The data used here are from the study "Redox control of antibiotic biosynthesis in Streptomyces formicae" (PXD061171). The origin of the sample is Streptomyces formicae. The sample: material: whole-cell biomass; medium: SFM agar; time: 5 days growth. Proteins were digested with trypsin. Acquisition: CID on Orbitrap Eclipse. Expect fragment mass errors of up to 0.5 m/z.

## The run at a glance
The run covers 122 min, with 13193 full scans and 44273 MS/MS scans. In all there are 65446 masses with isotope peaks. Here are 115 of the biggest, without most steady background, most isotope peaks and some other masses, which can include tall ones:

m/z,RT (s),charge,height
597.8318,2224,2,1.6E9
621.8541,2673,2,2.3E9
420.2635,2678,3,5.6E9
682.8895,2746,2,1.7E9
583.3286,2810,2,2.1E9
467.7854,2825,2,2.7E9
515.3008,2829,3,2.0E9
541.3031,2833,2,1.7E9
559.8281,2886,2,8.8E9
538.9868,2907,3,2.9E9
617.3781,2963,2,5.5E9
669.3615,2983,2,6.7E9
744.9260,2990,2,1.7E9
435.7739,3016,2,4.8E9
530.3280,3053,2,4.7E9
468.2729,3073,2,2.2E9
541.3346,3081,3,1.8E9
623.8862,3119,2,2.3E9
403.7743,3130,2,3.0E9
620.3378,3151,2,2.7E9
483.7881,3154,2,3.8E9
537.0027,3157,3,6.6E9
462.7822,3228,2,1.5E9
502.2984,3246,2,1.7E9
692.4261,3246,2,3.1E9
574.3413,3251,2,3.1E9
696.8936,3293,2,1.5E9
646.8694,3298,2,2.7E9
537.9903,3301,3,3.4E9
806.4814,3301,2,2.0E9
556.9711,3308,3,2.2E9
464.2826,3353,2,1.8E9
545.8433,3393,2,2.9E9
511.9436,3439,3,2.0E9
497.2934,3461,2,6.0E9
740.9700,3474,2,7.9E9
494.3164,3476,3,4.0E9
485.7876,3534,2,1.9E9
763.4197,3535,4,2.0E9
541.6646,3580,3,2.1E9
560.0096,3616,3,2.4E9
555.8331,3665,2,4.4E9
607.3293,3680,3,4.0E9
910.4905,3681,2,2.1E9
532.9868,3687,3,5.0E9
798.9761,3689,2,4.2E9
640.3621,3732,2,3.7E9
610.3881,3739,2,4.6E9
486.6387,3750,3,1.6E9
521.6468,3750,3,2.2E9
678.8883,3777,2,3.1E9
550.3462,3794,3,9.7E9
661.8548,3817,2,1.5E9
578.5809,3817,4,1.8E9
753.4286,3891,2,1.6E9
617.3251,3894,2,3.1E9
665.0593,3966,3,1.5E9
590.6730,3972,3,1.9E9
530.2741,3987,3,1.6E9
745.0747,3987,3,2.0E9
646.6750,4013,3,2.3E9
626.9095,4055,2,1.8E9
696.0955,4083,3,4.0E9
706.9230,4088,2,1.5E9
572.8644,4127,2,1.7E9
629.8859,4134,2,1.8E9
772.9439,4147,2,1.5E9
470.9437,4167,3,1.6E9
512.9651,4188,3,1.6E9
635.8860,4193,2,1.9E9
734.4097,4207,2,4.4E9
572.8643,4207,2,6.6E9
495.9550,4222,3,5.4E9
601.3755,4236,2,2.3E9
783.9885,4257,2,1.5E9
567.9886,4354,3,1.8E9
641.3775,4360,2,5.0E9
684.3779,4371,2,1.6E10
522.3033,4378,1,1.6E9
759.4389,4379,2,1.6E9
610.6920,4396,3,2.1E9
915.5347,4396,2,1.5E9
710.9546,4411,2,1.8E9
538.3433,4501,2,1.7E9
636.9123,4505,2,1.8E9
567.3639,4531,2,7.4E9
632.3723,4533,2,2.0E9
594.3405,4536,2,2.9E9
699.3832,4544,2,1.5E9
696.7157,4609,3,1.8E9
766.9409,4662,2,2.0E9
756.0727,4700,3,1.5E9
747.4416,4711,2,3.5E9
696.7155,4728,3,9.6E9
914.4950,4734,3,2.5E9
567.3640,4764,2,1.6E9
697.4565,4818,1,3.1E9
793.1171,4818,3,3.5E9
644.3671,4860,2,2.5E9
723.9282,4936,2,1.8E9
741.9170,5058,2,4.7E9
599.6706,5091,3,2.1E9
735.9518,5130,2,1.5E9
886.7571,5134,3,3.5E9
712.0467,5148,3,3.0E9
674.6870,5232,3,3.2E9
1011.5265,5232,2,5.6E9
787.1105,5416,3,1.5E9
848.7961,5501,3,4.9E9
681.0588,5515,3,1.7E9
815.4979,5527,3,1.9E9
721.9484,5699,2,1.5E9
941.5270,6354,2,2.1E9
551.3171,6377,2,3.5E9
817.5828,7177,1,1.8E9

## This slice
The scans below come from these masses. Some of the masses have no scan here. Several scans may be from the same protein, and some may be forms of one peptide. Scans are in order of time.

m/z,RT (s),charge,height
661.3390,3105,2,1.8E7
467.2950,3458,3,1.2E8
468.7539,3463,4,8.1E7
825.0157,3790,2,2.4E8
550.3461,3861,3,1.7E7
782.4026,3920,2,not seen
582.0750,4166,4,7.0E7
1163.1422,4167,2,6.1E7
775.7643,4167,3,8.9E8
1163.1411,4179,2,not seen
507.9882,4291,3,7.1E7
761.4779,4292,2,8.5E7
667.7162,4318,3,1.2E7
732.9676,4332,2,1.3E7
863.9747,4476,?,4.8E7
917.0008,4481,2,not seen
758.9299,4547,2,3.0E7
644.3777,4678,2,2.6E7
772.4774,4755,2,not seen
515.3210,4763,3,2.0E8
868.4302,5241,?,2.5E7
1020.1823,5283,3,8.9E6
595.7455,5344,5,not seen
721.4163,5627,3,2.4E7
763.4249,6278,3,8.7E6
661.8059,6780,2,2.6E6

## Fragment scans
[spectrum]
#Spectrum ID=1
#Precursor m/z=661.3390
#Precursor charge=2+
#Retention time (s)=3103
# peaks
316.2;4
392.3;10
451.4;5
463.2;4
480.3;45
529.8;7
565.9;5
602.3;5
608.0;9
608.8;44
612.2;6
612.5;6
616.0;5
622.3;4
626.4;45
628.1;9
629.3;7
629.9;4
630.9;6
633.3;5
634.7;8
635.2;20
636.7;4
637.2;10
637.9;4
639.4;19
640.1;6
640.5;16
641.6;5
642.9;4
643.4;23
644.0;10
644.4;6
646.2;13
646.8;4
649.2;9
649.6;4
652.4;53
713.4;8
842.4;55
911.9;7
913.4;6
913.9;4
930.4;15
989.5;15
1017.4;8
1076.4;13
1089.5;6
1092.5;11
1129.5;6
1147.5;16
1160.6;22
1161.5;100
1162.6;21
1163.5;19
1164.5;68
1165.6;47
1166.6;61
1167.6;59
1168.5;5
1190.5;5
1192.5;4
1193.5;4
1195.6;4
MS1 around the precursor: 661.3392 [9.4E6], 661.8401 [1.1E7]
Ranking:
#1 (+304.21)-SGYTEFSAR [99%]
From: Methyltransferase, putative (KY5_0156c, A0A291Q106)
Peaks accounted for:
| m/z | ion |
|---|---|
| 316.2 | y3-NH3 |
| 392.3 | b1 |
| 463.2 | y4-NH3 |
| 480.3 | y4 |
| 652.4 | p-H2O++ |
| 713.4 | b4 |
| 842.4 | b5 |
| 913.4 | y8-NH3 |
| 930.4 | y8 |
| 989.5 | b6 |
| 1076.4 | b7 |
| 1129.5 | b8-H2O |
| 1147.5 | b8 |

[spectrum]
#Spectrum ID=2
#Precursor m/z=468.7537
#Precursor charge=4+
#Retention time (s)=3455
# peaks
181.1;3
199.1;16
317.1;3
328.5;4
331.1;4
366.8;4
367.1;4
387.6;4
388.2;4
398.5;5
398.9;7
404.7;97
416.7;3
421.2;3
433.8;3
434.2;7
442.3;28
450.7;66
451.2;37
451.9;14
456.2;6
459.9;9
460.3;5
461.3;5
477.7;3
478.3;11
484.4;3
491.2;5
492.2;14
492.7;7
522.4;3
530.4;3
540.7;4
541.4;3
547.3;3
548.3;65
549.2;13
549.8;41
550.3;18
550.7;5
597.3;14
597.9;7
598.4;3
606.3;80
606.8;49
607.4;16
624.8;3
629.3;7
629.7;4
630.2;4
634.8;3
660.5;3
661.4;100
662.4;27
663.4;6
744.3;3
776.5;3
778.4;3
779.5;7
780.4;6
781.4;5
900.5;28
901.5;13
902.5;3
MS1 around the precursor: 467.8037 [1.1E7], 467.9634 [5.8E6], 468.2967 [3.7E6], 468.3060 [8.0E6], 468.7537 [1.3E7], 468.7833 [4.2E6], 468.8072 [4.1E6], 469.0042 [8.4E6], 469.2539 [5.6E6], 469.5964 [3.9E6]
Ranking:
#1 (+304.21)-WGLAHEVLDSDGIR [99%]
From: N-methyl-L-tryptophan oxidase (solA, A0ABY3WCJ7)
Peaks accounted for:
| m/z | ion |
|---|---|
| 388.2 | y7++ |
| 404.7 | y11+++ |
| 442.3 | y12+++ or y4-H2O |
| 460.3 | y4 |
| 491.2 | b1 |
| 547.3 | y5 |
| 548.3 | b2 |
| 549.2 | b2 M+1 |
| 549.8 | b7++ |
| 606.3 | y11++ or b8++ |
| 661.4 | b3 |

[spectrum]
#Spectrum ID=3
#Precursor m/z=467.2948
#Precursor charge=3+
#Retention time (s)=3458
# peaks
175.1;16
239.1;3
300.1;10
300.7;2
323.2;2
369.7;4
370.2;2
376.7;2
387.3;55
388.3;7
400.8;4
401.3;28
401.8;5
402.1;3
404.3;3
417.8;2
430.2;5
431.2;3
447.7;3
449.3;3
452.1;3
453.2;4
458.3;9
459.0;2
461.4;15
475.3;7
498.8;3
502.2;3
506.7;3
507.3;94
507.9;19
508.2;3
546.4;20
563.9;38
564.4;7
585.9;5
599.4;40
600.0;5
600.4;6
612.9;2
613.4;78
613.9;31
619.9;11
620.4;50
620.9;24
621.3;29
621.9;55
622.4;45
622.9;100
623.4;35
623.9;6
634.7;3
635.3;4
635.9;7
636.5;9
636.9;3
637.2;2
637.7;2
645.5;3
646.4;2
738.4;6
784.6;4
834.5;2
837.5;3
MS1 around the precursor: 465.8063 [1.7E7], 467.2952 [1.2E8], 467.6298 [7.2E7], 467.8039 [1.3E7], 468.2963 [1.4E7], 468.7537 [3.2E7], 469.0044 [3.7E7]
Ranking:
#1 (+304.21)-VAAVRPDLVR [99%]
From: N-formylglutamate deformylase (KY5_5280, A0A291QFG4)
Peaks accounted for:
| m/z | ion |
|---|---|
| 175.1 | y1 |
| 300.1 | y5++ |
| 387.3 | y3 |
| 388.3 | y3 M+1 |
| 401.3 | b5++ |
| 404.3 | b1 |
| 461.4 | p-H2O+++ |
| 475.3 | b2 |
| 502.2 | y4 |
| 507.3 | b7++ |
| 546.4 | b3 |
| 563.9 | b8++ |
| 599.4 | y5 |
| 613.4 | b9++ |
| 645.5 | b4 |

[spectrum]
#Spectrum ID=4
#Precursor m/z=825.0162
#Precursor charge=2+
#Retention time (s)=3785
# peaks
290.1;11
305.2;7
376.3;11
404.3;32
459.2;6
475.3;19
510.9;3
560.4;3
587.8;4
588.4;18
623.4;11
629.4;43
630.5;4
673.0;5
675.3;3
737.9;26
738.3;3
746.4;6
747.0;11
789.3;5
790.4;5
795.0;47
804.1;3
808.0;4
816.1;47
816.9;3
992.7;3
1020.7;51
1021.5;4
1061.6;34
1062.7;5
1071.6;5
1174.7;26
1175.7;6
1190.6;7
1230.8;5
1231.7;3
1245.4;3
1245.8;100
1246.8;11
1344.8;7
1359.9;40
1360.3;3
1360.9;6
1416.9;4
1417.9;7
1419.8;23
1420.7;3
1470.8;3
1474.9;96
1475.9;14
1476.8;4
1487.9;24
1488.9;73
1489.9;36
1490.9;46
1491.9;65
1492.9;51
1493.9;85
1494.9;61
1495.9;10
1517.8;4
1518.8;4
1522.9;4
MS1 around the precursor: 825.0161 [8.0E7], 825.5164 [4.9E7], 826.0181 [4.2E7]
Ranking:
#1 (+304.21)-VAIK(+304.21)PLEDR [99%]
From: Co-chaperonin GroES (groES, A0A291QE72)
Peaks accounted for:
| m/z | ion |
|---|---|
| 290.1 | y2 |
| 376.3 | a1 |
| 404.3 | b1 |
| 475.3 | b2 |
| 510.9 | b4++ |
| 560.4 | a3 |
| 587.8 | y7++ |
| 588.4 | b3 |
| 623.4 | y8++ |
| 629.4 | y5 |
| 630.5 | y5 M+1 |
| 737.9 | b8++ |
| 816.1 | p-H2O++ |
| 992.7 | a4 |
| 1020.7 | b4 |
| 1061.6 | y6 |
| 1062.7 | y6 M+1 |
| 1174.7 | y7 |
| 1175.7 | y7 M+1 |
| 1230.8 | b6 |
| 1231.7 | b6 M+1 |
| 1245.8 | y8 |
| 1246.8 | y8 M+1 |
| 1359.9 | b7 |
| 1474.9 | b8 |
| 1475.9 | b8 M+1 |

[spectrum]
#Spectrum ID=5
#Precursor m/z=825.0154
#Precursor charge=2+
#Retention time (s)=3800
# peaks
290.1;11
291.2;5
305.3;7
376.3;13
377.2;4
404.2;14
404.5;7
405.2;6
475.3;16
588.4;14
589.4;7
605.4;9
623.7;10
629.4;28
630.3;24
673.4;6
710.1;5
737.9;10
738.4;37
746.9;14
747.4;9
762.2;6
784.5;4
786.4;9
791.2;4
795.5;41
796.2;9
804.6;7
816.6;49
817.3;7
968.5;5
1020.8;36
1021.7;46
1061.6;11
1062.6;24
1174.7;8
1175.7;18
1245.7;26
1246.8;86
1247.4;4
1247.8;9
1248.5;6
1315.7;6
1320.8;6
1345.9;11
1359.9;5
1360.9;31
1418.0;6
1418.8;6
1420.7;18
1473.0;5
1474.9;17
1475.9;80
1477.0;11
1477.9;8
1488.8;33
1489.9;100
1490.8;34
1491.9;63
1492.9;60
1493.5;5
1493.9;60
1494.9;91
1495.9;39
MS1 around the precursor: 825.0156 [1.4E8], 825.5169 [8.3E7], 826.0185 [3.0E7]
The same precursor as scan 4 and at about the same time. Shared peaks include scan 4's b7, b8, y2, y5, y6, y7, y8 and y8++.
Ranking:
#1 (+304.21)-VAIK(+304.21)PLEDR [90%]
From: Co-chaperonin GroES (groES, A0A291QE72)
Peaks accounted for:
| m/z | ion |
|---|---|
| 290.1 | y2 |
| 376.3 | a1 |
| 404.2 | b1 |
| 475.3 | b2 |
| 588.4 | b3 |
| 623.7 | y8++ |
| 629.4 | y5 |
| 738.4 | b8++ |
| 1020.8 | b4 |
| 1061.6 | y6 |
| 1174.7 | y7 |
| 1245.7 | y8 |
| 1359.9 | b7 |
| 1474.9 | b8 |

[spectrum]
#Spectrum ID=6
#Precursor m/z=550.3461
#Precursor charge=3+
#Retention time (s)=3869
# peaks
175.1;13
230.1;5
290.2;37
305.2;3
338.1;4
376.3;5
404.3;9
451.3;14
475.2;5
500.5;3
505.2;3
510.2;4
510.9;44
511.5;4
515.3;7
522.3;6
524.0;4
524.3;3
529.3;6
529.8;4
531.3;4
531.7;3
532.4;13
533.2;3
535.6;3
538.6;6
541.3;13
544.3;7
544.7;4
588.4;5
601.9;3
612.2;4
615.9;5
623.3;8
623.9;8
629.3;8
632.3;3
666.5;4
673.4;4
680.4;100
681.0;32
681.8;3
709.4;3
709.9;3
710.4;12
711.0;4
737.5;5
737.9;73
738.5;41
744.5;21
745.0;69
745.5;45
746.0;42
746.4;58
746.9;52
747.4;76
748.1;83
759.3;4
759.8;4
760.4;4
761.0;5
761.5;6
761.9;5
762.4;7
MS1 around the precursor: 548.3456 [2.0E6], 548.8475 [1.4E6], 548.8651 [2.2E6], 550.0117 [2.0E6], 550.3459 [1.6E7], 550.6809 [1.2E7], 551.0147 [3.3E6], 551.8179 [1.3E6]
Same neutral mass as scan 5, at another charge. Recurring here: that scan's b1, b2, b3, b8++, y2, y5 and y8++.
Ranking:
#1 (+304.21)-VAIK(+304.21)PLEDR [99%]
From: Co-chaperonin GroES (groES, A0A291QE72)
Peaks accounted for:
| m/z | ion |
|---|---|
| 175.1 | y1 |
| 290.2 | y2 |
| 376.3 | a1 |
| 404.3 | b1 |
| 475.2 | b2 |
| 510.9 | b4++ |
| 531.3 | y6++ |
| 532.4 | y4 |
| 533.2 | y4 M+1 |
| 588.4 | b3 |
| 615.9 | b6++ |
| 623.3 | y8++ |
| 629.3 | y5 |
| 680.4 | b7++ |
| 737.9 | b8++ |

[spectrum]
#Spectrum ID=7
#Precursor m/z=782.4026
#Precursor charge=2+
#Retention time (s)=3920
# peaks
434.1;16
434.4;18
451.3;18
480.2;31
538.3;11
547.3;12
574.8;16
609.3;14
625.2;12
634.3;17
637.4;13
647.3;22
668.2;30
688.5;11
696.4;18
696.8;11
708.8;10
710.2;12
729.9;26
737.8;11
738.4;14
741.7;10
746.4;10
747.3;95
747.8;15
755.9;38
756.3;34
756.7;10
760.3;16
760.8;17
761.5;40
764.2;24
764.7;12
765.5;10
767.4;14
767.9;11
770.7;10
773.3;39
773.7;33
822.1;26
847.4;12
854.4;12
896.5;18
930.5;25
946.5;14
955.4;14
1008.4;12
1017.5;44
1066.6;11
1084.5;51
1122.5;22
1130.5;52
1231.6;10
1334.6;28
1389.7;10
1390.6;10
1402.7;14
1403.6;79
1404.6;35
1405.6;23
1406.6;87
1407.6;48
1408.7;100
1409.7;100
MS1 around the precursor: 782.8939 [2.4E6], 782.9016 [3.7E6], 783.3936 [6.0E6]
Compared with scan 1, the neutral mass is about 242.13 Da heavier. Recurring here: scan 1's y4 and y8. Moved by the same mass: scan 1's b1 to 634.3 (b3 here), b4 to 955.4 (b6 here), b5 to 1084.5 (b7 here), b6 to 1231.6 (b8 here), b8 to 1389.7 (b10 here).
Ranking:
#1 (+304.21)-ELSGYTEFSAR [99%]
From: Methyltransferase, putative (KY5_0156c, A0A291Q106)
Peaks accounted for:
| m/z | ion |
|---|---|
| 434.4 | b1 |
| 480.2 | y4 |
| 547.3 | b2 |
| 609.3 | y5 |
| 634.3 | b3 |
| 710.2 | y6 |
| 773.3 | p-H2O++ |
| 854.4 | b5 |
| 930.5 | y8 |
| 955.4 | b6 |
| 1017.5 | y9 |
| 1066.6 | b7-H2O |
| 1084.5 | b7 |
| 1130.5 | y10 |
| 1231.6 | b8 |
| 1389.7 | b10 |
| 1390.6 | b10 M+1 |

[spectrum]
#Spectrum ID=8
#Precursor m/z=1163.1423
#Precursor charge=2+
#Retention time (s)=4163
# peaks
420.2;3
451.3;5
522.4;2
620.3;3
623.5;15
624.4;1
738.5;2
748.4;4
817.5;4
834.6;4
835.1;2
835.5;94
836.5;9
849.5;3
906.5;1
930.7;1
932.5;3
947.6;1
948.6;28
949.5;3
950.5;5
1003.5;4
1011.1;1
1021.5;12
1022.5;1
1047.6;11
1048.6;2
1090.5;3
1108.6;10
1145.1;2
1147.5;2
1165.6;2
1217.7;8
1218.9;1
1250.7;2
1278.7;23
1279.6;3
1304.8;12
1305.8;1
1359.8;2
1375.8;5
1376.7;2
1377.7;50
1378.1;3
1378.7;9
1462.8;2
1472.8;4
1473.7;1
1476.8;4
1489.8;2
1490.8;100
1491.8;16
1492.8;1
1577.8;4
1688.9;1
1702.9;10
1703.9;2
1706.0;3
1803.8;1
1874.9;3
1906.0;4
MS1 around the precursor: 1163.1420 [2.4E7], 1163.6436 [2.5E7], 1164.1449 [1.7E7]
Ranking:
#1 (+304.21)-DAEQTTASGLVIPDTAK(+304.21) [99%]
From: Co-chaperonin GroES (groES, A0A291QE72)
Peaks accounted for:
| m/z | ion |
|---|---|
| 420.2 | b1 |
| 451.3 | y1 |
| 522.4 | y2 |
| 620.3 | b3 |
| 623.5 | y3 |
| 624.4 | y3 M+1 |
| 738.5 | y4 |
| 748.4 | b4 |
| 817.5 | y5-H2O |
| 835.5 | y5 |
| 836.5 | y5 M+1 |
| 849.5 | b5 |
| 932.5 | b6-H2O |
| 948.6 | y6 |
| 949.5 | y6 M+1 |
| 950.5 | b6 |
| 1003.5 | b7-H2O |
| 1021.5 | b7 |
| 1022.5 | b7 M+1 |
| 1047.6 | y7 |
| 1048.6 | y7 M+1 |
| 1090.5 | b8-H2O |
| 1108.6 | b8 |
| 1165.6 | b9 |
| 1217.7 | y9 |
| 1218.9 | y9 M+1 |
| 1278.7 | b10 |
| 1279.6 | b10 M+1 |
| 1304.8 | y10 |
| 1305.8 | y10 M+1 |
| 1359.8 | b11-H2O |
| 1375.8 | y11 |
| 1376.7 | y11 M+1 |
| 1377.7 | b11 |
| 1472.8 | b12-H2O |
| 1473.7 | b12-H2O M+1 |
| 1476.8 | y12 |
| 1490.8 | b12 |
| 1491.8 | b12 M+1 |
| 1577.8 | y13 |
| 1702.9 | b14 |
| 1703.9 | b14 M+1 |
| 1706.0 | y14 |
| 1874.9 | b16 |
| 1906.0 | y16 |

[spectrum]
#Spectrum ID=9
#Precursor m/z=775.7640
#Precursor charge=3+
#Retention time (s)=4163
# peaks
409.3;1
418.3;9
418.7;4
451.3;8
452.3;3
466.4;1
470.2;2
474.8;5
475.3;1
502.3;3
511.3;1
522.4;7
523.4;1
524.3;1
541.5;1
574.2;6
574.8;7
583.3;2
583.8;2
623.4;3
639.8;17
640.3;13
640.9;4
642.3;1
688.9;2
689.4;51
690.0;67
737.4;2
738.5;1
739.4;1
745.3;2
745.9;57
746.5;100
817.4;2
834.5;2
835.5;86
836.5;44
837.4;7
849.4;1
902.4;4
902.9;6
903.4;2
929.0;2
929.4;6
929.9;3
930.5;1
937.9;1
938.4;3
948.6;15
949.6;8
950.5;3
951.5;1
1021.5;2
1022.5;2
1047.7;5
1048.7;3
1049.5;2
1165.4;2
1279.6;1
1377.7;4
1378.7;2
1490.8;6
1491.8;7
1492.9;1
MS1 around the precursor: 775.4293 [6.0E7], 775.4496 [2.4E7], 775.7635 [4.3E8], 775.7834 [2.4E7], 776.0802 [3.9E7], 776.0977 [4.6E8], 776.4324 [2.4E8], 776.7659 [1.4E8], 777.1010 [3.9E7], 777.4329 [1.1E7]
Same neutral mass as scan 8, at another charge and at about the same time. Recurring here: that scan's b11, b12, y1, y2, y3, y5, y6 and y7.
Ranking:
#1 (+304.21)-DAEQTTASGLVIPDTAK(+304.21) [99%]
From: Co-chaperonin GroES (groES, A0A291QE72)
Peaks accounted for:
| m/z | ion |
|---|---|
| 418.3 | y5++ |
| 451.3 | y1 |
| 452.3 | y1 M+1 |
| 474.8 | y6++ |
| 522.4 | y2 |
| 523.4 | y2 M+1 |
| 574.2 | b9-H2O++ |
| 623.4 | y3 |
| 639.8 | b10++ |
| 689.4 | b11++ |
| 745.9 | b12++ |
| 835.5 | y5 |
| 836.5 | y5 M+1 |
| 902.9 | b15++ |
| 929.0 | b16-H2O++ |
| 948.6 | y6 |
| 949.6 | y6 M+1 |
| 1021.5 | b7 |
| 1022.5 | b7 M+1 |
| 1047.7 | y7 |
| 1048.7 | y7 M+1 |
| 1377.7 | b11 |
| 1378.7 | b11 M+1 |
| 1490.8 | b12 |

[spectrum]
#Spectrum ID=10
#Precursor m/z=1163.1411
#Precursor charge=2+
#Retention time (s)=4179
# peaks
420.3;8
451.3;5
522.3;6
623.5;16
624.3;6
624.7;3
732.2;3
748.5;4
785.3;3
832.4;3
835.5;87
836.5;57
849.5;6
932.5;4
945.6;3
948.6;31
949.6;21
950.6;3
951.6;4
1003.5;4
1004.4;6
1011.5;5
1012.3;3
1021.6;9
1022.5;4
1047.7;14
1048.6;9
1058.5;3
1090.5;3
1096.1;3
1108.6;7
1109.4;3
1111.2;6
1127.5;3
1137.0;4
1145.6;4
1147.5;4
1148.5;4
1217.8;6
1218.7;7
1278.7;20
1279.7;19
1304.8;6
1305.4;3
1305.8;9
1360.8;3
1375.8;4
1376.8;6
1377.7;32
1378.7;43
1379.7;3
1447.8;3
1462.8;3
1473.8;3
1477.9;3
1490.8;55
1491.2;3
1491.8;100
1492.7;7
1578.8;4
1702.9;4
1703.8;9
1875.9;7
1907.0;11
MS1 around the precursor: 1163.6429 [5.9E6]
Same precursor as scan 8 and at about the same time. The peaks in common include that scan's y2, y3, y5, y6, y7, y9, y10 and y11.
Ranking:
#1 (+304.21)-DAEQTTASGLVIPDTAK(+304.21) [99%]
From: Co-chaperonin GroES (groES, A0A291QE72)
Peaks accounted for:
| m/z | ion |
|---|---|
| 420.3 | b1 |
| 451.3 | y1 |
| 522.3 | y2 |
| 623.5 | y3 |
| 624.3 | y3 M+1 |
| 748.5 | b4 |
| 832.4 | b5-NH3 |
| 835.5 | y5 |
| 836.5 | y5 M+1 |
| 849.5 | b5 |
| 932.5 | b6-H2O |
| 948.6 | y6 |
| 949.6 | y6 M+1 |
| 1003.5 | b7-H2O |
| 1004.4 | b7-NH3 |
| 1021.6 | b7 |
| 1022.5 | b7 M+1 |
| 1047.7 | y7 |
| 1048.6 | y7 M+1 |
| 1090.5 | b8-H2O |
| 1108.6 | b8 |
| 1147.5 | b9-H2O |
| 1148.5 | b9-NH3 |
| 1217.8 | y9 |
| 1278.7 | b10 |
| 1279.7 | b10 M+1 |
| 1304.8 | y10 |
| 1360.8 | b11-NH3 |
| 1375.8 | y11 |
| 1377.7 | b11 |
| 1462.8 | a12 |
| 1473.8 | b12-NH3 |
| 1490.8 | b12 |
| 1702.9 | b14 |

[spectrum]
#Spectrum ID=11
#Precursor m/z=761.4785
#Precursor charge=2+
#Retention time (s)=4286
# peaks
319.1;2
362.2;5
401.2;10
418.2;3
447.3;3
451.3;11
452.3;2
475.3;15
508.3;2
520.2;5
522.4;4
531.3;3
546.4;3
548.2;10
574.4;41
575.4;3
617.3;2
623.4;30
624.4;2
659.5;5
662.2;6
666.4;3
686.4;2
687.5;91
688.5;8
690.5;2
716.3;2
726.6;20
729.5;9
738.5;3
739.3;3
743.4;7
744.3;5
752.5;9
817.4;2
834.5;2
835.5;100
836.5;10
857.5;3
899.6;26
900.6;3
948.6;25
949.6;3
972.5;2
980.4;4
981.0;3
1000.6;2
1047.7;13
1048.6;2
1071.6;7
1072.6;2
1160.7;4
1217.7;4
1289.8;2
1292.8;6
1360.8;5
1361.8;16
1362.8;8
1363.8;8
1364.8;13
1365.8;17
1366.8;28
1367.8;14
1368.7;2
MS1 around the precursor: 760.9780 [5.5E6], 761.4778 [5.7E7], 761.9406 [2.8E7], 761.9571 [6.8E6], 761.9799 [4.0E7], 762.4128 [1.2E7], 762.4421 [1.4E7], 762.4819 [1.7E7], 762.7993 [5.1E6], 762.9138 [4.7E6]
Compared with scan 10, the neutral mass is about 803.33 Da lighter. The peaks in common include that scan's y1, y2, y3, y5, y6 and y7. Shifted by that mass: scan 10's b10 to 475.3 (b2 here), b11 to 574.4 (b3 here), b12 to 687.5 (b4 here), b14 to 899.6 (b6 here).
Ranking:
#1 (+304.21)-GLVIPDTAK(+304.21) [99%]
From: Co-chaperonin GroES (groES, A0A291QE72)
Peaks accounted for:
| m/z | ion |
|---|---|
| 362.2 | b1 |
| 418.2 | y5++ |
| 447.3 | a2 |
| 451.3 | y1 |
| 452.3 | y1 M+1 |
| 475.3 | b2 |
| 522.4 | y2 |
| 546.4 | a3 |
| 574.4 | b3 |
| 575.4 | b3 M+1 |
| 623.4 | y3 |
| 624.4 | y3 M+1 |
| 659.5 | a4 |
| 687.5 | b4 |
| 688.5 | b4 M+1 |
| 738.5 | y4 |
| 752.5 | p-H2O++ |
| 817.4 | y5-H2O |
| 835.5 | y5 |
| 836.5 | y5 M+1 |
| 899.6 | b6 |
| 900.6 | b6 M+1 |
| 948.6 | y6 |
| 949.6 | y6 M+1 |
| 1000.6 | b7 |
| 1047.7 | y7 |
| 1048.6 | y7 M+1 |
| 1071.6 | b8 |
| 1072.6 | b8 M+1 |
| 1160.7 | y8 |

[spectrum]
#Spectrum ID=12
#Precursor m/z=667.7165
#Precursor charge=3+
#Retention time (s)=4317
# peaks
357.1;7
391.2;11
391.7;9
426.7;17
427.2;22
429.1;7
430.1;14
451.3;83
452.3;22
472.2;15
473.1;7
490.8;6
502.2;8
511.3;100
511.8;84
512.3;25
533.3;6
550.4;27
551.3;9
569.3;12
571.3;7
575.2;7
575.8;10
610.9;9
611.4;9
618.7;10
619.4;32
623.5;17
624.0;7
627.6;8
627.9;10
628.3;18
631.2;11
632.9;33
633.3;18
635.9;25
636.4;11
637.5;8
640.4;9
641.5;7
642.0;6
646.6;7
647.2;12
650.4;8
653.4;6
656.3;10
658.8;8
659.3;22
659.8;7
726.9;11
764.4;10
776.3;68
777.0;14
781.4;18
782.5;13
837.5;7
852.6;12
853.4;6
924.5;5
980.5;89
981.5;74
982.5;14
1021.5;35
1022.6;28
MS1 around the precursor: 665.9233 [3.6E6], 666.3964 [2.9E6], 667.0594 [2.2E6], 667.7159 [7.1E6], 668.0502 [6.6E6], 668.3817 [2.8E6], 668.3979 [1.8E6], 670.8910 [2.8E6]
Ranking:
#1 (+304.21)-TYVIAQPC(+57.02)VDVK(+304.21) [99%]
From: Ferredoxin (J4032_06010, A0ABY3WHI6)
Peaks accounted for:
| m/z | ion |
|---|---|
| 451.3 | y1 |
| 452.3 | y1 M+1 |
| 490.8 | b6++ |
| 511.3 | y6++ |
| 533.3 | y2-NH3 |
| 550.4 | y2 |
| 569.3 | b2 |
| 575.8 | y7++ |
| 610.9 | y8++ |
| 619.4 | b8++ |
| 640.4 | a3 |
| 650.4 | b3-H2O |
| 726.9 | b10++ |
| 764.4 | y4 |
| 776.3 | b11++ |
| 781.4 | b4 |
| 852.6 | b5 |
| 853.4 | b5 M+1 |
| 924.5 | y5 |
| 980.5 | b6 |
| 1021.5 | y6 |
| 1022.6 | y6 M+1 |

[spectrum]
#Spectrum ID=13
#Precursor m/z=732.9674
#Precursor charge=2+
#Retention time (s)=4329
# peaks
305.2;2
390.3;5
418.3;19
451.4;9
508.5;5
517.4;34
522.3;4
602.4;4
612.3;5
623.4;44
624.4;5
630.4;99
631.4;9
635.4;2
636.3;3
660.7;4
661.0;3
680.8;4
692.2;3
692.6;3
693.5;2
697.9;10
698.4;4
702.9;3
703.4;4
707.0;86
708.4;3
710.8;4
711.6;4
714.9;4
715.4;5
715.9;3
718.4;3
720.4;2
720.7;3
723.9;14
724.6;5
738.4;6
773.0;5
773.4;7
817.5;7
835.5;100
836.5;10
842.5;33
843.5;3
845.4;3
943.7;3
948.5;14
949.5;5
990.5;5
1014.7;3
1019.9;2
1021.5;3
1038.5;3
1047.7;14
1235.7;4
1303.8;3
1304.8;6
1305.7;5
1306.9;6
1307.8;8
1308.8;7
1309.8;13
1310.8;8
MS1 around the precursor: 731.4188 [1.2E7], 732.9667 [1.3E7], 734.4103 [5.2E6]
Compared with scan 11, this peptide measures about 57.02 Da lighter. Recurring here: that scan's y1, y2, y3, y4, y5, y6 and y7. Moved by the same mass: scan 11's b2 to 418.3 (b1 here), b3 to 517.4 (b2 here), b4 to 630.4 (b3 here), b6 to 842.5 (b5 here), b7 to 943.7 (b6 here).
Ranking:
#1 (+304.21)-LVIPDTAK(+304.21) [99%]
From: Co-chaperonin GroES (groES, A0A291QE72)
Peaks accounted for:
| m/z | ion |
|---|---|
| 390.3 | a1 |
| 418.3 | b1 |
| 451.4 | y1 |
| 517.4 | b2 |
| 522.3 | y2 |
| 602.4 | a3 |
| 623.4 | y3 |
| 624.4 | y3 M+1 |
| 630.4 | b3 |
| 631.4 | b3 M+1 |
| 720.4 | y4-H2O |
| 723.9 | p-H2O++ |
| 738.4 | y4 |
| 817.5 | y5-H2O |
| 835.5 | y5 |
| 836.5 | y5 M+1 |
| 842.5 | b5 |
| 843.5 | b5 M+1 |
| 943.7 | b6 |
| 948.5 | y6 |
| 949.5 | y6 M+1 |
| 1014.7 | b7 |
| 1047.7 | y7 |

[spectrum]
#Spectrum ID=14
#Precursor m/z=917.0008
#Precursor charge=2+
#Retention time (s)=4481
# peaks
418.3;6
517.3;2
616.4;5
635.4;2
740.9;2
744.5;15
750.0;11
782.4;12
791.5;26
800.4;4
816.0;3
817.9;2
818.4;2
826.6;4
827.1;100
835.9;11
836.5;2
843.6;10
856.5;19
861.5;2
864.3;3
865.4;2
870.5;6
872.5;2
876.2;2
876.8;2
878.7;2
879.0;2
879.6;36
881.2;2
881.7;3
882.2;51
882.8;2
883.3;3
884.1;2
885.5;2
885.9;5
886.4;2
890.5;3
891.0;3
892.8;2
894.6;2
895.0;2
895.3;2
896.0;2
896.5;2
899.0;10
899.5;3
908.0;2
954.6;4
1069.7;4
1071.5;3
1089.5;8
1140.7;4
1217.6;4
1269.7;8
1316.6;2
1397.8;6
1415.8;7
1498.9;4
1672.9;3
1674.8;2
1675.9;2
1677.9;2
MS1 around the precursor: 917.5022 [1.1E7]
Ranking:
#1 (+304.21)-IVVQPLDAEQTTASG [99%]
From: Co-chaperonin GroES (groES, A0A291QE72)
Peaks accounted for:
| m/z | ion |
|---|---|
| 418.3 | b1 |
| 517.3 | b2 |
| 616.4 | b3 |
| 744.5 | b4 |
| 861.5 | y9-H2O |
| 879.6 | y9 |
| 954.6 | b6 |
| 1069.7 | b7 |
| 1071.5 | y11-H2O |
| 1089.5 | y11 |
| 1140.7 | b8 |
| 1217.6 | y12 |
| 1269.7 | b9 |
| 1397.8 | b10 |
| 1415.8 | y14 |
| 1498.9 | b11 |

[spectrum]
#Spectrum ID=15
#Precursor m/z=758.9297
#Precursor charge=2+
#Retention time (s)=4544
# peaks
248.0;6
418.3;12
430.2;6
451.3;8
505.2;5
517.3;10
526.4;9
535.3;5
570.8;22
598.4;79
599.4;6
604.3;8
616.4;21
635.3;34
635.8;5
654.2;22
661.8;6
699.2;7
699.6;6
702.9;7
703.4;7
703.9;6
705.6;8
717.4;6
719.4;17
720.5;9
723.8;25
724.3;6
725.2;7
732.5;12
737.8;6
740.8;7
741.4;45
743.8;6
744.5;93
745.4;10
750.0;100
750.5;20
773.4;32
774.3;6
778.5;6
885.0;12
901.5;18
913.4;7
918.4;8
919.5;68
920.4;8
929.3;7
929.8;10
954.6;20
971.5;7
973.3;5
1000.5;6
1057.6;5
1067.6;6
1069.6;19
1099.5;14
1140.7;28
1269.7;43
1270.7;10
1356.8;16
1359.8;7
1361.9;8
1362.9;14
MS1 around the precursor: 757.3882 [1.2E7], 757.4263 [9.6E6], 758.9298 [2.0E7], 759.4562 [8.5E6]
Against scan 14, this peptide measures about 316.14 Da lighter. Shared peaks include that scan's b1, b2, b3, b4, b6, b7, b8 and b9. Shifted by that mass: that scan's y11 to 773.4 (y7 here), y12 to 901.5 (y8 here), y14 to 1099.5 (y10 here).
Ranking:
#1 (+304.21)-IVVQPLDAEQT [99%]
From: Co-chaperonin GroES (groES, A0A291QE72)
Peaks accounted for:
| m/z | ion |
|---|---|
| 248.0 | y2 |
| 418.3 | b1 |
| 430.2 | y4-H2O |
| 517.3 | b2 |
| 598.4 | b3-H2O |
| 616.4 | b3 |
| 744.5 | b4 |
| 745.4 | b4 M+1 |
| 750.0 | p-H2O++ |
| 773.4 | y7 |
| 774.3 | y7 M+1 |
| 901.5 | y8 |
| 954.6 | b6 |
| 1000.5 | y9 |
| 1069.6 | b7 |
| 1099.5 | y10 |
| 1140.7 | b8 |
| 1269.7 | b9 |
| 1270.7 | b9 M+1 |

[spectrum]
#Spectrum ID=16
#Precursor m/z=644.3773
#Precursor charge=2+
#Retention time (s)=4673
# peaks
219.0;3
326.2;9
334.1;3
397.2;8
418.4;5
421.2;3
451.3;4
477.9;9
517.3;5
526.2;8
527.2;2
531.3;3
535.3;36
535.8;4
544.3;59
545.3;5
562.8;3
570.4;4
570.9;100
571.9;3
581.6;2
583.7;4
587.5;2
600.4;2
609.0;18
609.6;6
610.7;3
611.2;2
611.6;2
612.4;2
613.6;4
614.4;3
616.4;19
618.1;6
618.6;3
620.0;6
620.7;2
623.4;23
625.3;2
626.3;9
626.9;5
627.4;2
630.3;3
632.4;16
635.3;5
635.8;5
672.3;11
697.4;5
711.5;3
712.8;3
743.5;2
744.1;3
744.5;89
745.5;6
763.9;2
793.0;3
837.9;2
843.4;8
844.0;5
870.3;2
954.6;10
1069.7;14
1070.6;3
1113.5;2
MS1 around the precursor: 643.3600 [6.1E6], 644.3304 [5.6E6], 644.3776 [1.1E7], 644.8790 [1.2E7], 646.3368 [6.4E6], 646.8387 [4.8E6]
Relative to scan 15, the neutral mass is about 229.10 Da lighter. Recurring here: that scan's b1, b2, b3, b4, b6 and b7. Shifted by that mass: that scan's y7 to 544.3 (y5 here), y8 to 672.3 (y6 here).
Ranking:
#1 (+304.21)-IVVQPLDAE [99%]
From: Co-chaperonin GroES (groES, A0A291QE72)
Peaks accounted for:
| m/z | ion |
|---|---|
| 219.0 | y2 |
| 334.1 | y3 |
| 418.4 | b1 |
| 517.3 | b2 |
| 526.2 | y5-H2O |
| 527.2 | y5-H2O M+1 |
| 544.3 | y5 |
| 545.3 | y5 M+1 |
| 616.4 | b3 |
| 672.3 | y6 |
| 744.5 | b4 |
| 745.5 | b4 M+1 |
| 954.6 | b6 |
| 1069.7 | b7 |
| 1070.6 | b7 M+1 |

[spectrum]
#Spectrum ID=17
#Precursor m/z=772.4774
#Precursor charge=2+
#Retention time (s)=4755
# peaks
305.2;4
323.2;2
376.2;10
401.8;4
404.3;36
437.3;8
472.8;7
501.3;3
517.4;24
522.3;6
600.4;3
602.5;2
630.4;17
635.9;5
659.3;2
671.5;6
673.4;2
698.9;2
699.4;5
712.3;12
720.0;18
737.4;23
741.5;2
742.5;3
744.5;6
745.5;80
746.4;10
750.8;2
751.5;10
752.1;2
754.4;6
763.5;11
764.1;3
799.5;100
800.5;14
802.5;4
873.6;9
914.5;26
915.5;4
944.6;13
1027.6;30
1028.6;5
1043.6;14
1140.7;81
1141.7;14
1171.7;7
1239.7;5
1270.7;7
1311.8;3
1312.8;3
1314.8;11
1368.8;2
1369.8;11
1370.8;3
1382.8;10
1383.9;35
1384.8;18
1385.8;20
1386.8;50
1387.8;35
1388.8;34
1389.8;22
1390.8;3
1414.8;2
Ranking:
#1 (+304.21)-VLLDGAAVQVVR [99%]
From: 2-hydroxyhepta-2,4-diene-1,7-dioate isomerase (KY5_2588c, A0A291Q7V5)
Peaks accounted for:
| m/z | ion |
|---|---|
| 376.2 | a1 |
| 404.3 | b1 |
| 501.3 | y4 |
| 517.4 | b2 |
| 600.4 | y5 |
| 602.5 | a3 |
| 630.4 | b3 |
| 671.5 | y6 |
| 742.5 | y7 |
| 745.5 | b4 |
| 746.4 | b4 M+1 |
| 763.5 | p-H2O++ |
| 799.5 | y8 |
| 800.5 | y8 M+1 |
| 802.5 | b5 |
| 873.6 | b6 |
| 914.5 | y9 |
| 915.5 | y9 M+1 |
| 944.6 | b7 |
| 1027.6 | y10 |
| 1028.6 | y10 M+1 |
| 1043.6 | b8 |
| 1140.7 | y11 |
| 1141.7 | y11 M+1 |
| 1171.7 | b9 |
| 1270.7 | b10 |
| 1369.8 | b11 |
| 1370.8 | b11 M+1 |

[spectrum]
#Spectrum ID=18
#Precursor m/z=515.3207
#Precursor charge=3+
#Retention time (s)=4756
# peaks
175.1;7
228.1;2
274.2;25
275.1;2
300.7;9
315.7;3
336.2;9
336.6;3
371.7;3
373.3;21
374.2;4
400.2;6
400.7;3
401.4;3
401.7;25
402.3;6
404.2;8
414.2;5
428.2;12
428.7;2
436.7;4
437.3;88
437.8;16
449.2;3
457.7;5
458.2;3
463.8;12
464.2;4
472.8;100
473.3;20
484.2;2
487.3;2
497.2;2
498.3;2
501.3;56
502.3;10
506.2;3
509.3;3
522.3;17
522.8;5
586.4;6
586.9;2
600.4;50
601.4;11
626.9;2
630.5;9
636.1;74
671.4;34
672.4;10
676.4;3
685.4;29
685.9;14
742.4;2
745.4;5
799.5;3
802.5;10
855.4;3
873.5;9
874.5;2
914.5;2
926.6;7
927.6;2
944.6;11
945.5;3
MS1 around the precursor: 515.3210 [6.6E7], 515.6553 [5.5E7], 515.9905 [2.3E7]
Same neutral mass as scan 17, in a different charge state and at about the same time. The peaks in common include that scan's b6, b7, y4, y5, y6, y7, y8 and y9.
Ranking:
#1 (+304.21)-VLLDGAAVQVVR [99%]
From: 2-hydroxyhepta-2,4-diene-1,7-dioate isomerase (KY5_2588c, A0A291Q7V5)
Peaks accounted for:
| m/z | ion |
|---|---|
| 175.1 | y1 |
| 274.2 | y2 |
| 300.7 | y5++ |
| 336.2 | y6++ |
| 371.7 | y7++ |
| 373.3 | y3 |
| 374.2 | y3 M+1 |
| 400.2 | y8++ |
| 401.7 | b5++ |
| 404.2 | b1 |
| 428.2 | b6-H2O++ |
| 437.3 | b6++ |
| 457.7 | y9++ |
| 463.8 | b7-H2O++ |
| 472.8 | b7++ |
| 501.3 | y4 |
| 502.3 | y4 M+1 |
| 522.3 | b8++ |
| 586.4 | b9++ |
| 600.4 | y5 |
| 601.4 | y5 M+1 |
| 630.5 | b3 |
| 636.1 | b10++ |
| 671.4 | y6 |
| 672.4 | y6 M+1 |
| 676.4 | b11-H2O++ |
| 685.4 | b11++ |
| 742.4 | y7 |
| 745.4 | b4 |
| 799.5 | y8 |
| 802.5 | b5 |
| 873.5 | b6 |
| 874.5 | b6 M+1 |
| 914.5 | y9 |
| 926.6 | b7-H2O |
| 927.6 | b7-H2O M+1 |
| 944.6 | b7 |
| 945.5 | b7 M+1 |

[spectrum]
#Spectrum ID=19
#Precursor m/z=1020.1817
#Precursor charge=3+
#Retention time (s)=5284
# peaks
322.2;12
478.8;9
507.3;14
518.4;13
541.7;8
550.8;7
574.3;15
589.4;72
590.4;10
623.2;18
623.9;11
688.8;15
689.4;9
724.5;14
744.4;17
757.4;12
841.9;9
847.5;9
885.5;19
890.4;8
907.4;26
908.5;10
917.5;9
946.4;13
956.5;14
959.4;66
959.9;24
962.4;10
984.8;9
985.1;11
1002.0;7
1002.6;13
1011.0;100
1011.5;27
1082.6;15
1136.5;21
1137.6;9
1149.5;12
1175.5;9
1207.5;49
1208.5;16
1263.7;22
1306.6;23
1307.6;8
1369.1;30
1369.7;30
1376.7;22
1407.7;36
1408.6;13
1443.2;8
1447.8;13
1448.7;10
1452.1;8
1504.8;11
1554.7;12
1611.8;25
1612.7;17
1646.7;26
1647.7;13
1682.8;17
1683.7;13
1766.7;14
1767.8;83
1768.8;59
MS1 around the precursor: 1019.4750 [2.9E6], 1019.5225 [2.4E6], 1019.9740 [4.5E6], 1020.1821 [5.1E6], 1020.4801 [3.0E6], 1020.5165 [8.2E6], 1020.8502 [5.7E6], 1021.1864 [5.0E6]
Ranking:
#1 (+304.21)-NVAPAQAGSYIAGFTVANDYGLHDFR [99%]
From: 2-hydroxyhepta-2,4-diene-1,7-dioate isomerase (KY5_2588c, A0A291Q7V5)
Peaks accounted for:
| m/z | ion |
|---|---|
| 322.2 | y2 |
| 478.8 | b7++ |
| 507.3 | b8++ |
| 518.4 | b2 |
| 550.8 | b9++ |
| 574.3 | y4 |
| 589.4 | b3 |
| 590.4 | b3 M+1 |
| 744.4 | y6 |
| 757.4 | b5 |
| 841.9 | y15++ |
| 885.5 | b6 |
| 890.4 | y7-NH3 |
| 907.4 | y7 |
| 908.5 | y7 M+1 |
| 917.5 | b16-H2O++ |
| 956.5 | b7 |
| 1082.6 | b9-H2O |
| 1136.5 | y9 |
| 1137.6 | y9 M+1 |
| 1207.5 | y10 |
| 1208.5 | y10 M+1 |
| 1263.7 | b10 |
| 1306.6 | y11 |
| 1307.6 | y11 M+1 |
| 1369.7 | b24++ |
| 1376.7 | b11 |
| 1407.7 | y12 |
| 1408.6 | y12 M+1 |
| 1443.2 | b25++ |
| 1447.8 | b12 |
| 1448.7 | b12 M+1 |
| 1504.8 | b13 |
| 1554.7 | y13 |
| 1611.8 | y14 |
| 1612.7 | y14 M+1 |
| 1682.8 | y15 |
| 1683.7 | y15 M+1 |

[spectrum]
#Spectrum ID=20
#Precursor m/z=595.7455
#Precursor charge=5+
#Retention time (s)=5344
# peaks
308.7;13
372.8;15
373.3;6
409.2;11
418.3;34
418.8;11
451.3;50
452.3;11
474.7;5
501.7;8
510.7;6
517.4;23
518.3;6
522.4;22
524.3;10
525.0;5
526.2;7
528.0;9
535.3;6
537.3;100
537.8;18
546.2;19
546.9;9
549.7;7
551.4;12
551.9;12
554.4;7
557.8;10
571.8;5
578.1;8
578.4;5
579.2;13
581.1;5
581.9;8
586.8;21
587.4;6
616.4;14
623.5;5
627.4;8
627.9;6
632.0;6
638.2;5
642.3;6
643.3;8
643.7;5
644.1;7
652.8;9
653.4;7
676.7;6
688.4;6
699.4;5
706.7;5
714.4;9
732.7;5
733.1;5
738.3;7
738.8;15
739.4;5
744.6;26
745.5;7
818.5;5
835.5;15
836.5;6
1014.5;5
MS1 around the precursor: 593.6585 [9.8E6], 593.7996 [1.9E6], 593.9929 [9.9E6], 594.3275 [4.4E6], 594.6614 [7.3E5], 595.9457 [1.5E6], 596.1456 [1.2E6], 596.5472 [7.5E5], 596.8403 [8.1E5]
Against scan 9, the neutral mass is about 649.42 Da heavier. The peaks in common include scan 9's y1, y2, y3 and y5.
Ranking:
#1 (+304.21)-IVVQPLDAEQTTASGLVIPDTAK(+304.21) [99%]
From: Co-chaperonin GroES (groES, A0A291QE72)
Peaks accounted for:
| m/z | ion |
|---|---|
| 308.7 | b3++ |
| 372.8 | b4++ |
| 418.3 | b1 |
| 451.3 | y1 |
| 452.3 | y1 M+1 |
| 517.4 | b2 |
| 518.3 | b2 M+1 |
| 522.4 | y2 |
| 524.3 | y7++ |
| 616.4 | b3 |
| 623.5 | y3 |
| 652.8 | y10++ |
| 688.4 | y11++ |
| 738.3 | y4 |
| 744.6 | b4 |
| 745.5 | b4 M+1 |
| 835.5 | y5 |
| 836.5 | y5 M+1 |

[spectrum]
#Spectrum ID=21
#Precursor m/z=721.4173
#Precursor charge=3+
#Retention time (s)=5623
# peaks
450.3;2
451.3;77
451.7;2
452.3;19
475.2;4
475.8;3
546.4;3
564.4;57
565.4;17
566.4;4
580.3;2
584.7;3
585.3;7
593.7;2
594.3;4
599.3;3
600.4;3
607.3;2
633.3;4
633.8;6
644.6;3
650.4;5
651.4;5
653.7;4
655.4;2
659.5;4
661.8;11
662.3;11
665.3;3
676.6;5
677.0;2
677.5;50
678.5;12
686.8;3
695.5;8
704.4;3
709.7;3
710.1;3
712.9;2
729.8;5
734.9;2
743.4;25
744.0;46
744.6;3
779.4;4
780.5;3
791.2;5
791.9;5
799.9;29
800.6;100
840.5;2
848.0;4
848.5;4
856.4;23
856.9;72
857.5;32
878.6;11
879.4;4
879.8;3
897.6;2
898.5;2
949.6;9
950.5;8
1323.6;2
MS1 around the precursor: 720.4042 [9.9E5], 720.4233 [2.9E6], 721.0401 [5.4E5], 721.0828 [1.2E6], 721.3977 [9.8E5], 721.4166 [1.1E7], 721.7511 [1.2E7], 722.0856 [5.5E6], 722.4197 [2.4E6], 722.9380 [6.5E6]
Ranking:
#1 (+304.21)-FVVEVASNDGYLLK(+304.21) [99%]
From: Methyltransferase, putative (KY5_0156c, A0A291Q106)
Peaks accounted for:
| m/z | ion |
|---|---|
| 451.3 | y1 |
| 564.4 | y2 |
| 565.4 | y2 M+1 |
| 650.4 | b3 |
| 659.5 | y3-H2O |
| 662.3 | b10++ |
| 677.5 | y3 |
| 678.5 | y3 M+1 |
| 743.4 | b11++ |
| 779.4 | b4 |
| 799.9 | b12++ |
| 840.5 | y4 |
| 856.9 | b13++ |
| 878.6 | b5 |
| 879.4 | b5 M+1 |
| 897.6 | y5 |
| 949.6 | b6 |

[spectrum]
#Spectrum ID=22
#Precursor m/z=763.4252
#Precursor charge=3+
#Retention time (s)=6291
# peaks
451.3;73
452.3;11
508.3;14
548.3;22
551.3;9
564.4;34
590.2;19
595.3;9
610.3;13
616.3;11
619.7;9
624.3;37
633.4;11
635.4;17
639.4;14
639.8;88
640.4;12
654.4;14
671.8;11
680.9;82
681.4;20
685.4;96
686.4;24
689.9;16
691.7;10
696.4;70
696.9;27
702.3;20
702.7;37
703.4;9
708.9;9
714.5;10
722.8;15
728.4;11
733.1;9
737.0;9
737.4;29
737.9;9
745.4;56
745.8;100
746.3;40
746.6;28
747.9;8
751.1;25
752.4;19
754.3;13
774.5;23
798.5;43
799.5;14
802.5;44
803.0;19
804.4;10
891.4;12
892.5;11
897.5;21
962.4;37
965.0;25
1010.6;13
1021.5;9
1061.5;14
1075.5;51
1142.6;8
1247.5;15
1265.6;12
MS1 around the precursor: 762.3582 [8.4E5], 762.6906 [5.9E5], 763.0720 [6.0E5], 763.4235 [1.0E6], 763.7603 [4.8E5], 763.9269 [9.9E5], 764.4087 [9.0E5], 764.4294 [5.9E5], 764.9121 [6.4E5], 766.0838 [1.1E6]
Ranking:
#1 (+304.21)-IAADEPDYVLVLPWNLR [90%]
From: Methyltransferase, putative (KY5_0156c, A0A291Q106)
Peaks accounted for:
| m/z | ion |
|---|---|
| 590.2 | b8++ |
| 639.8 | b9++ |
| 685.4 | y5 |
| 686.4 | y5 M+1 |
| 696.4 | b10++ |
| 737.0 | b11-H2O++ |
| 745.8 | b11++ |
| 798.5 | y6 |
| 799.5 | y6 M+1 |
| 802.5 | b12++ |
| 804.4 | b5 |
| 897.5 | y7 |
| 1010.6 | y8 |

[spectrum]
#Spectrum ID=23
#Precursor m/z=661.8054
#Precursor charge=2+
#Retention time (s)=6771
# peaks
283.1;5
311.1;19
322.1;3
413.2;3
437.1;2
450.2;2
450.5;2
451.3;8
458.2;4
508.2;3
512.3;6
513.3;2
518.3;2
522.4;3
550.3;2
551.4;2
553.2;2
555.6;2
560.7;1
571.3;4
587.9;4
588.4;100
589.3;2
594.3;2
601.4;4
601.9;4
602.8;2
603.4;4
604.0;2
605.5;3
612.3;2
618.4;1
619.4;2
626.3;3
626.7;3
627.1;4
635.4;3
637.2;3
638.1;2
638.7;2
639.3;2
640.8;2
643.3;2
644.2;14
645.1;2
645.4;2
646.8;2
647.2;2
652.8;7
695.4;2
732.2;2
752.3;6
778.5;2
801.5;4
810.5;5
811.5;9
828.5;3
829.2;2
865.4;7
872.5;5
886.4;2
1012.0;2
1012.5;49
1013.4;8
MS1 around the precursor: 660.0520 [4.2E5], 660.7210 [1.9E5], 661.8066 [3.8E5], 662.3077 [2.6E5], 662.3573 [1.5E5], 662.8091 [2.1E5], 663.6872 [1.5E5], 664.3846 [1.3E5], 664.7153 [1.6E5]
Ranking: not identified

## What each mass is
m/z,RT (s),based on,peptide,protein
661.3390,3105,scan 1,(+304.21)-SGYTEFSAR,"Methyltransferase, putative (A0A291Q106)"
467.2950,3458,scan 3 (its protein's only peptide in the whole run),(+304.21)-VAAVRPDLVR,N-formylglutamate deformylase (A0A291QFG4) (rests on one peptide)
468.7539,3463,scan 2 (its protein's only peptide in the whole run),(+304.21)-WGLAHEVLDSDGIR,solA (rests on one peptide)
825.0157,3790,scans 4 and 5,(+304.21)-VAIK(+304.21)PLEDR,groES
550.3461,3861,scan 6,(+304.21)-VAIK(+304.21)PLEDR,groES
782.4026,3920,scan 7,(+304.21)-ELSGYTEFSAR,"Methyltransferase, putative (A0A291Q106)"
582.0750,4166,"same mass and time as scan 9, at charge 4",(+304.21)-DAEQTTASGLVIPDTAK(+304.21),groES
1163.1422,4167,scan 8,(+304.21)-DAEQTTASGLVIPDTAK(+304.21),groES
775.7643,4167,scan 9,(+304.21)-DAEQTTASGLVIPDTAK(+304.21),groES
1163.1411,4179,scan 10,(+304.21)-DAEQTTASGLVIPDTAK(+304.21),groES
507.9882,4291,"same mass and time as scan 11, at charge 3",(+304.21)-GLVIPDTAK(+304.21),groES
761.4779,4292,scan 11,(+304.21)-GLVIPDTAK(+304.21),groES
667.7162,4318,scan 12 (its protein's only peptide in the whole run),(+304.21)-TYVIAQPC(+57.02)VDVK(+304.21),Ferredoxin (A0ABY3WHI6) (rests on one peptide)
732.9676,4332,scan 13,(+304.21)-LVIPDTAK(+304.21),groES
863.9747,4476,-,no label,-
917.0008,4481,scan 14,(+304.21)-IVVQPLDAEQTTASG,groES
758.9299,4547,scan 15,(+304.21)-IVVQPLDAEQT,groES
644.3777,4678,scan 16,(+304.21)-IVVQPLDAE,groES
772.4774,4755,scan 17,(+304.21)-VLLDGAAVQVVR,"2-hydroxyhepta-2,4-diene-1,7-dioate isomerase (A0A291Q7V5)"
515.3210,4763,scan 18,(+304.21)-VLLDGAAVQVVR,"2-hydroxyhepta-2,4-diene-1,7-dioate isomerase (A0A291Q7V5)"
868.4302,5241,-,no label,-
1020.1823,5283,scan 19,(+304.21)-NVAPAQAGSYIAGFTVANDYGLHDFR,"2-hydroxyhepta-2,4-diene-1,7-dioate isomerase (A0A291Q7V5)"
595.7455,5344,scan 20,(+304.21)-IVVQPLDAEQTTASGLVIPDTAK(+304.21),groES
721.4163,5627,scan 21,(+304.21)-FVVEVASNDGYLLK(+304.21),"Methyltransferase, putative (A0A291Q106)"
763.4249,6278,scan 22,(+304.21)-IAADEPDYVLVLPWNLR,"Methyltransferase, putative (A0A291Q106)"
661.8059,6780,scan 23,no label,-

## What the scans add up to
- Scans 1, 7, 21 and 22: 4 peptides of Methyltransferase, putative (KY5_0156c, A0A291Q106). These scans cover residues 103-116, 284-294 and 367-383 of its 420 residues.
- Scans 4, 5, 6, 8, 9, 10, 11, 13, 14, 15, 16 and 20: 8 peptides of Co-chaperonin GroES (groES, A0A291QE72). These scans cover residues 8-39 of its 102 residues.
- Scans 17, 18 and 19: 2 peptides of 2-hydroxyhepta-2,4-diene-1,7-dioate isomerase (KY5_2588c, A0A291Q7V5). These scans cover residues 13-24 and 117-142 of its 287 residues.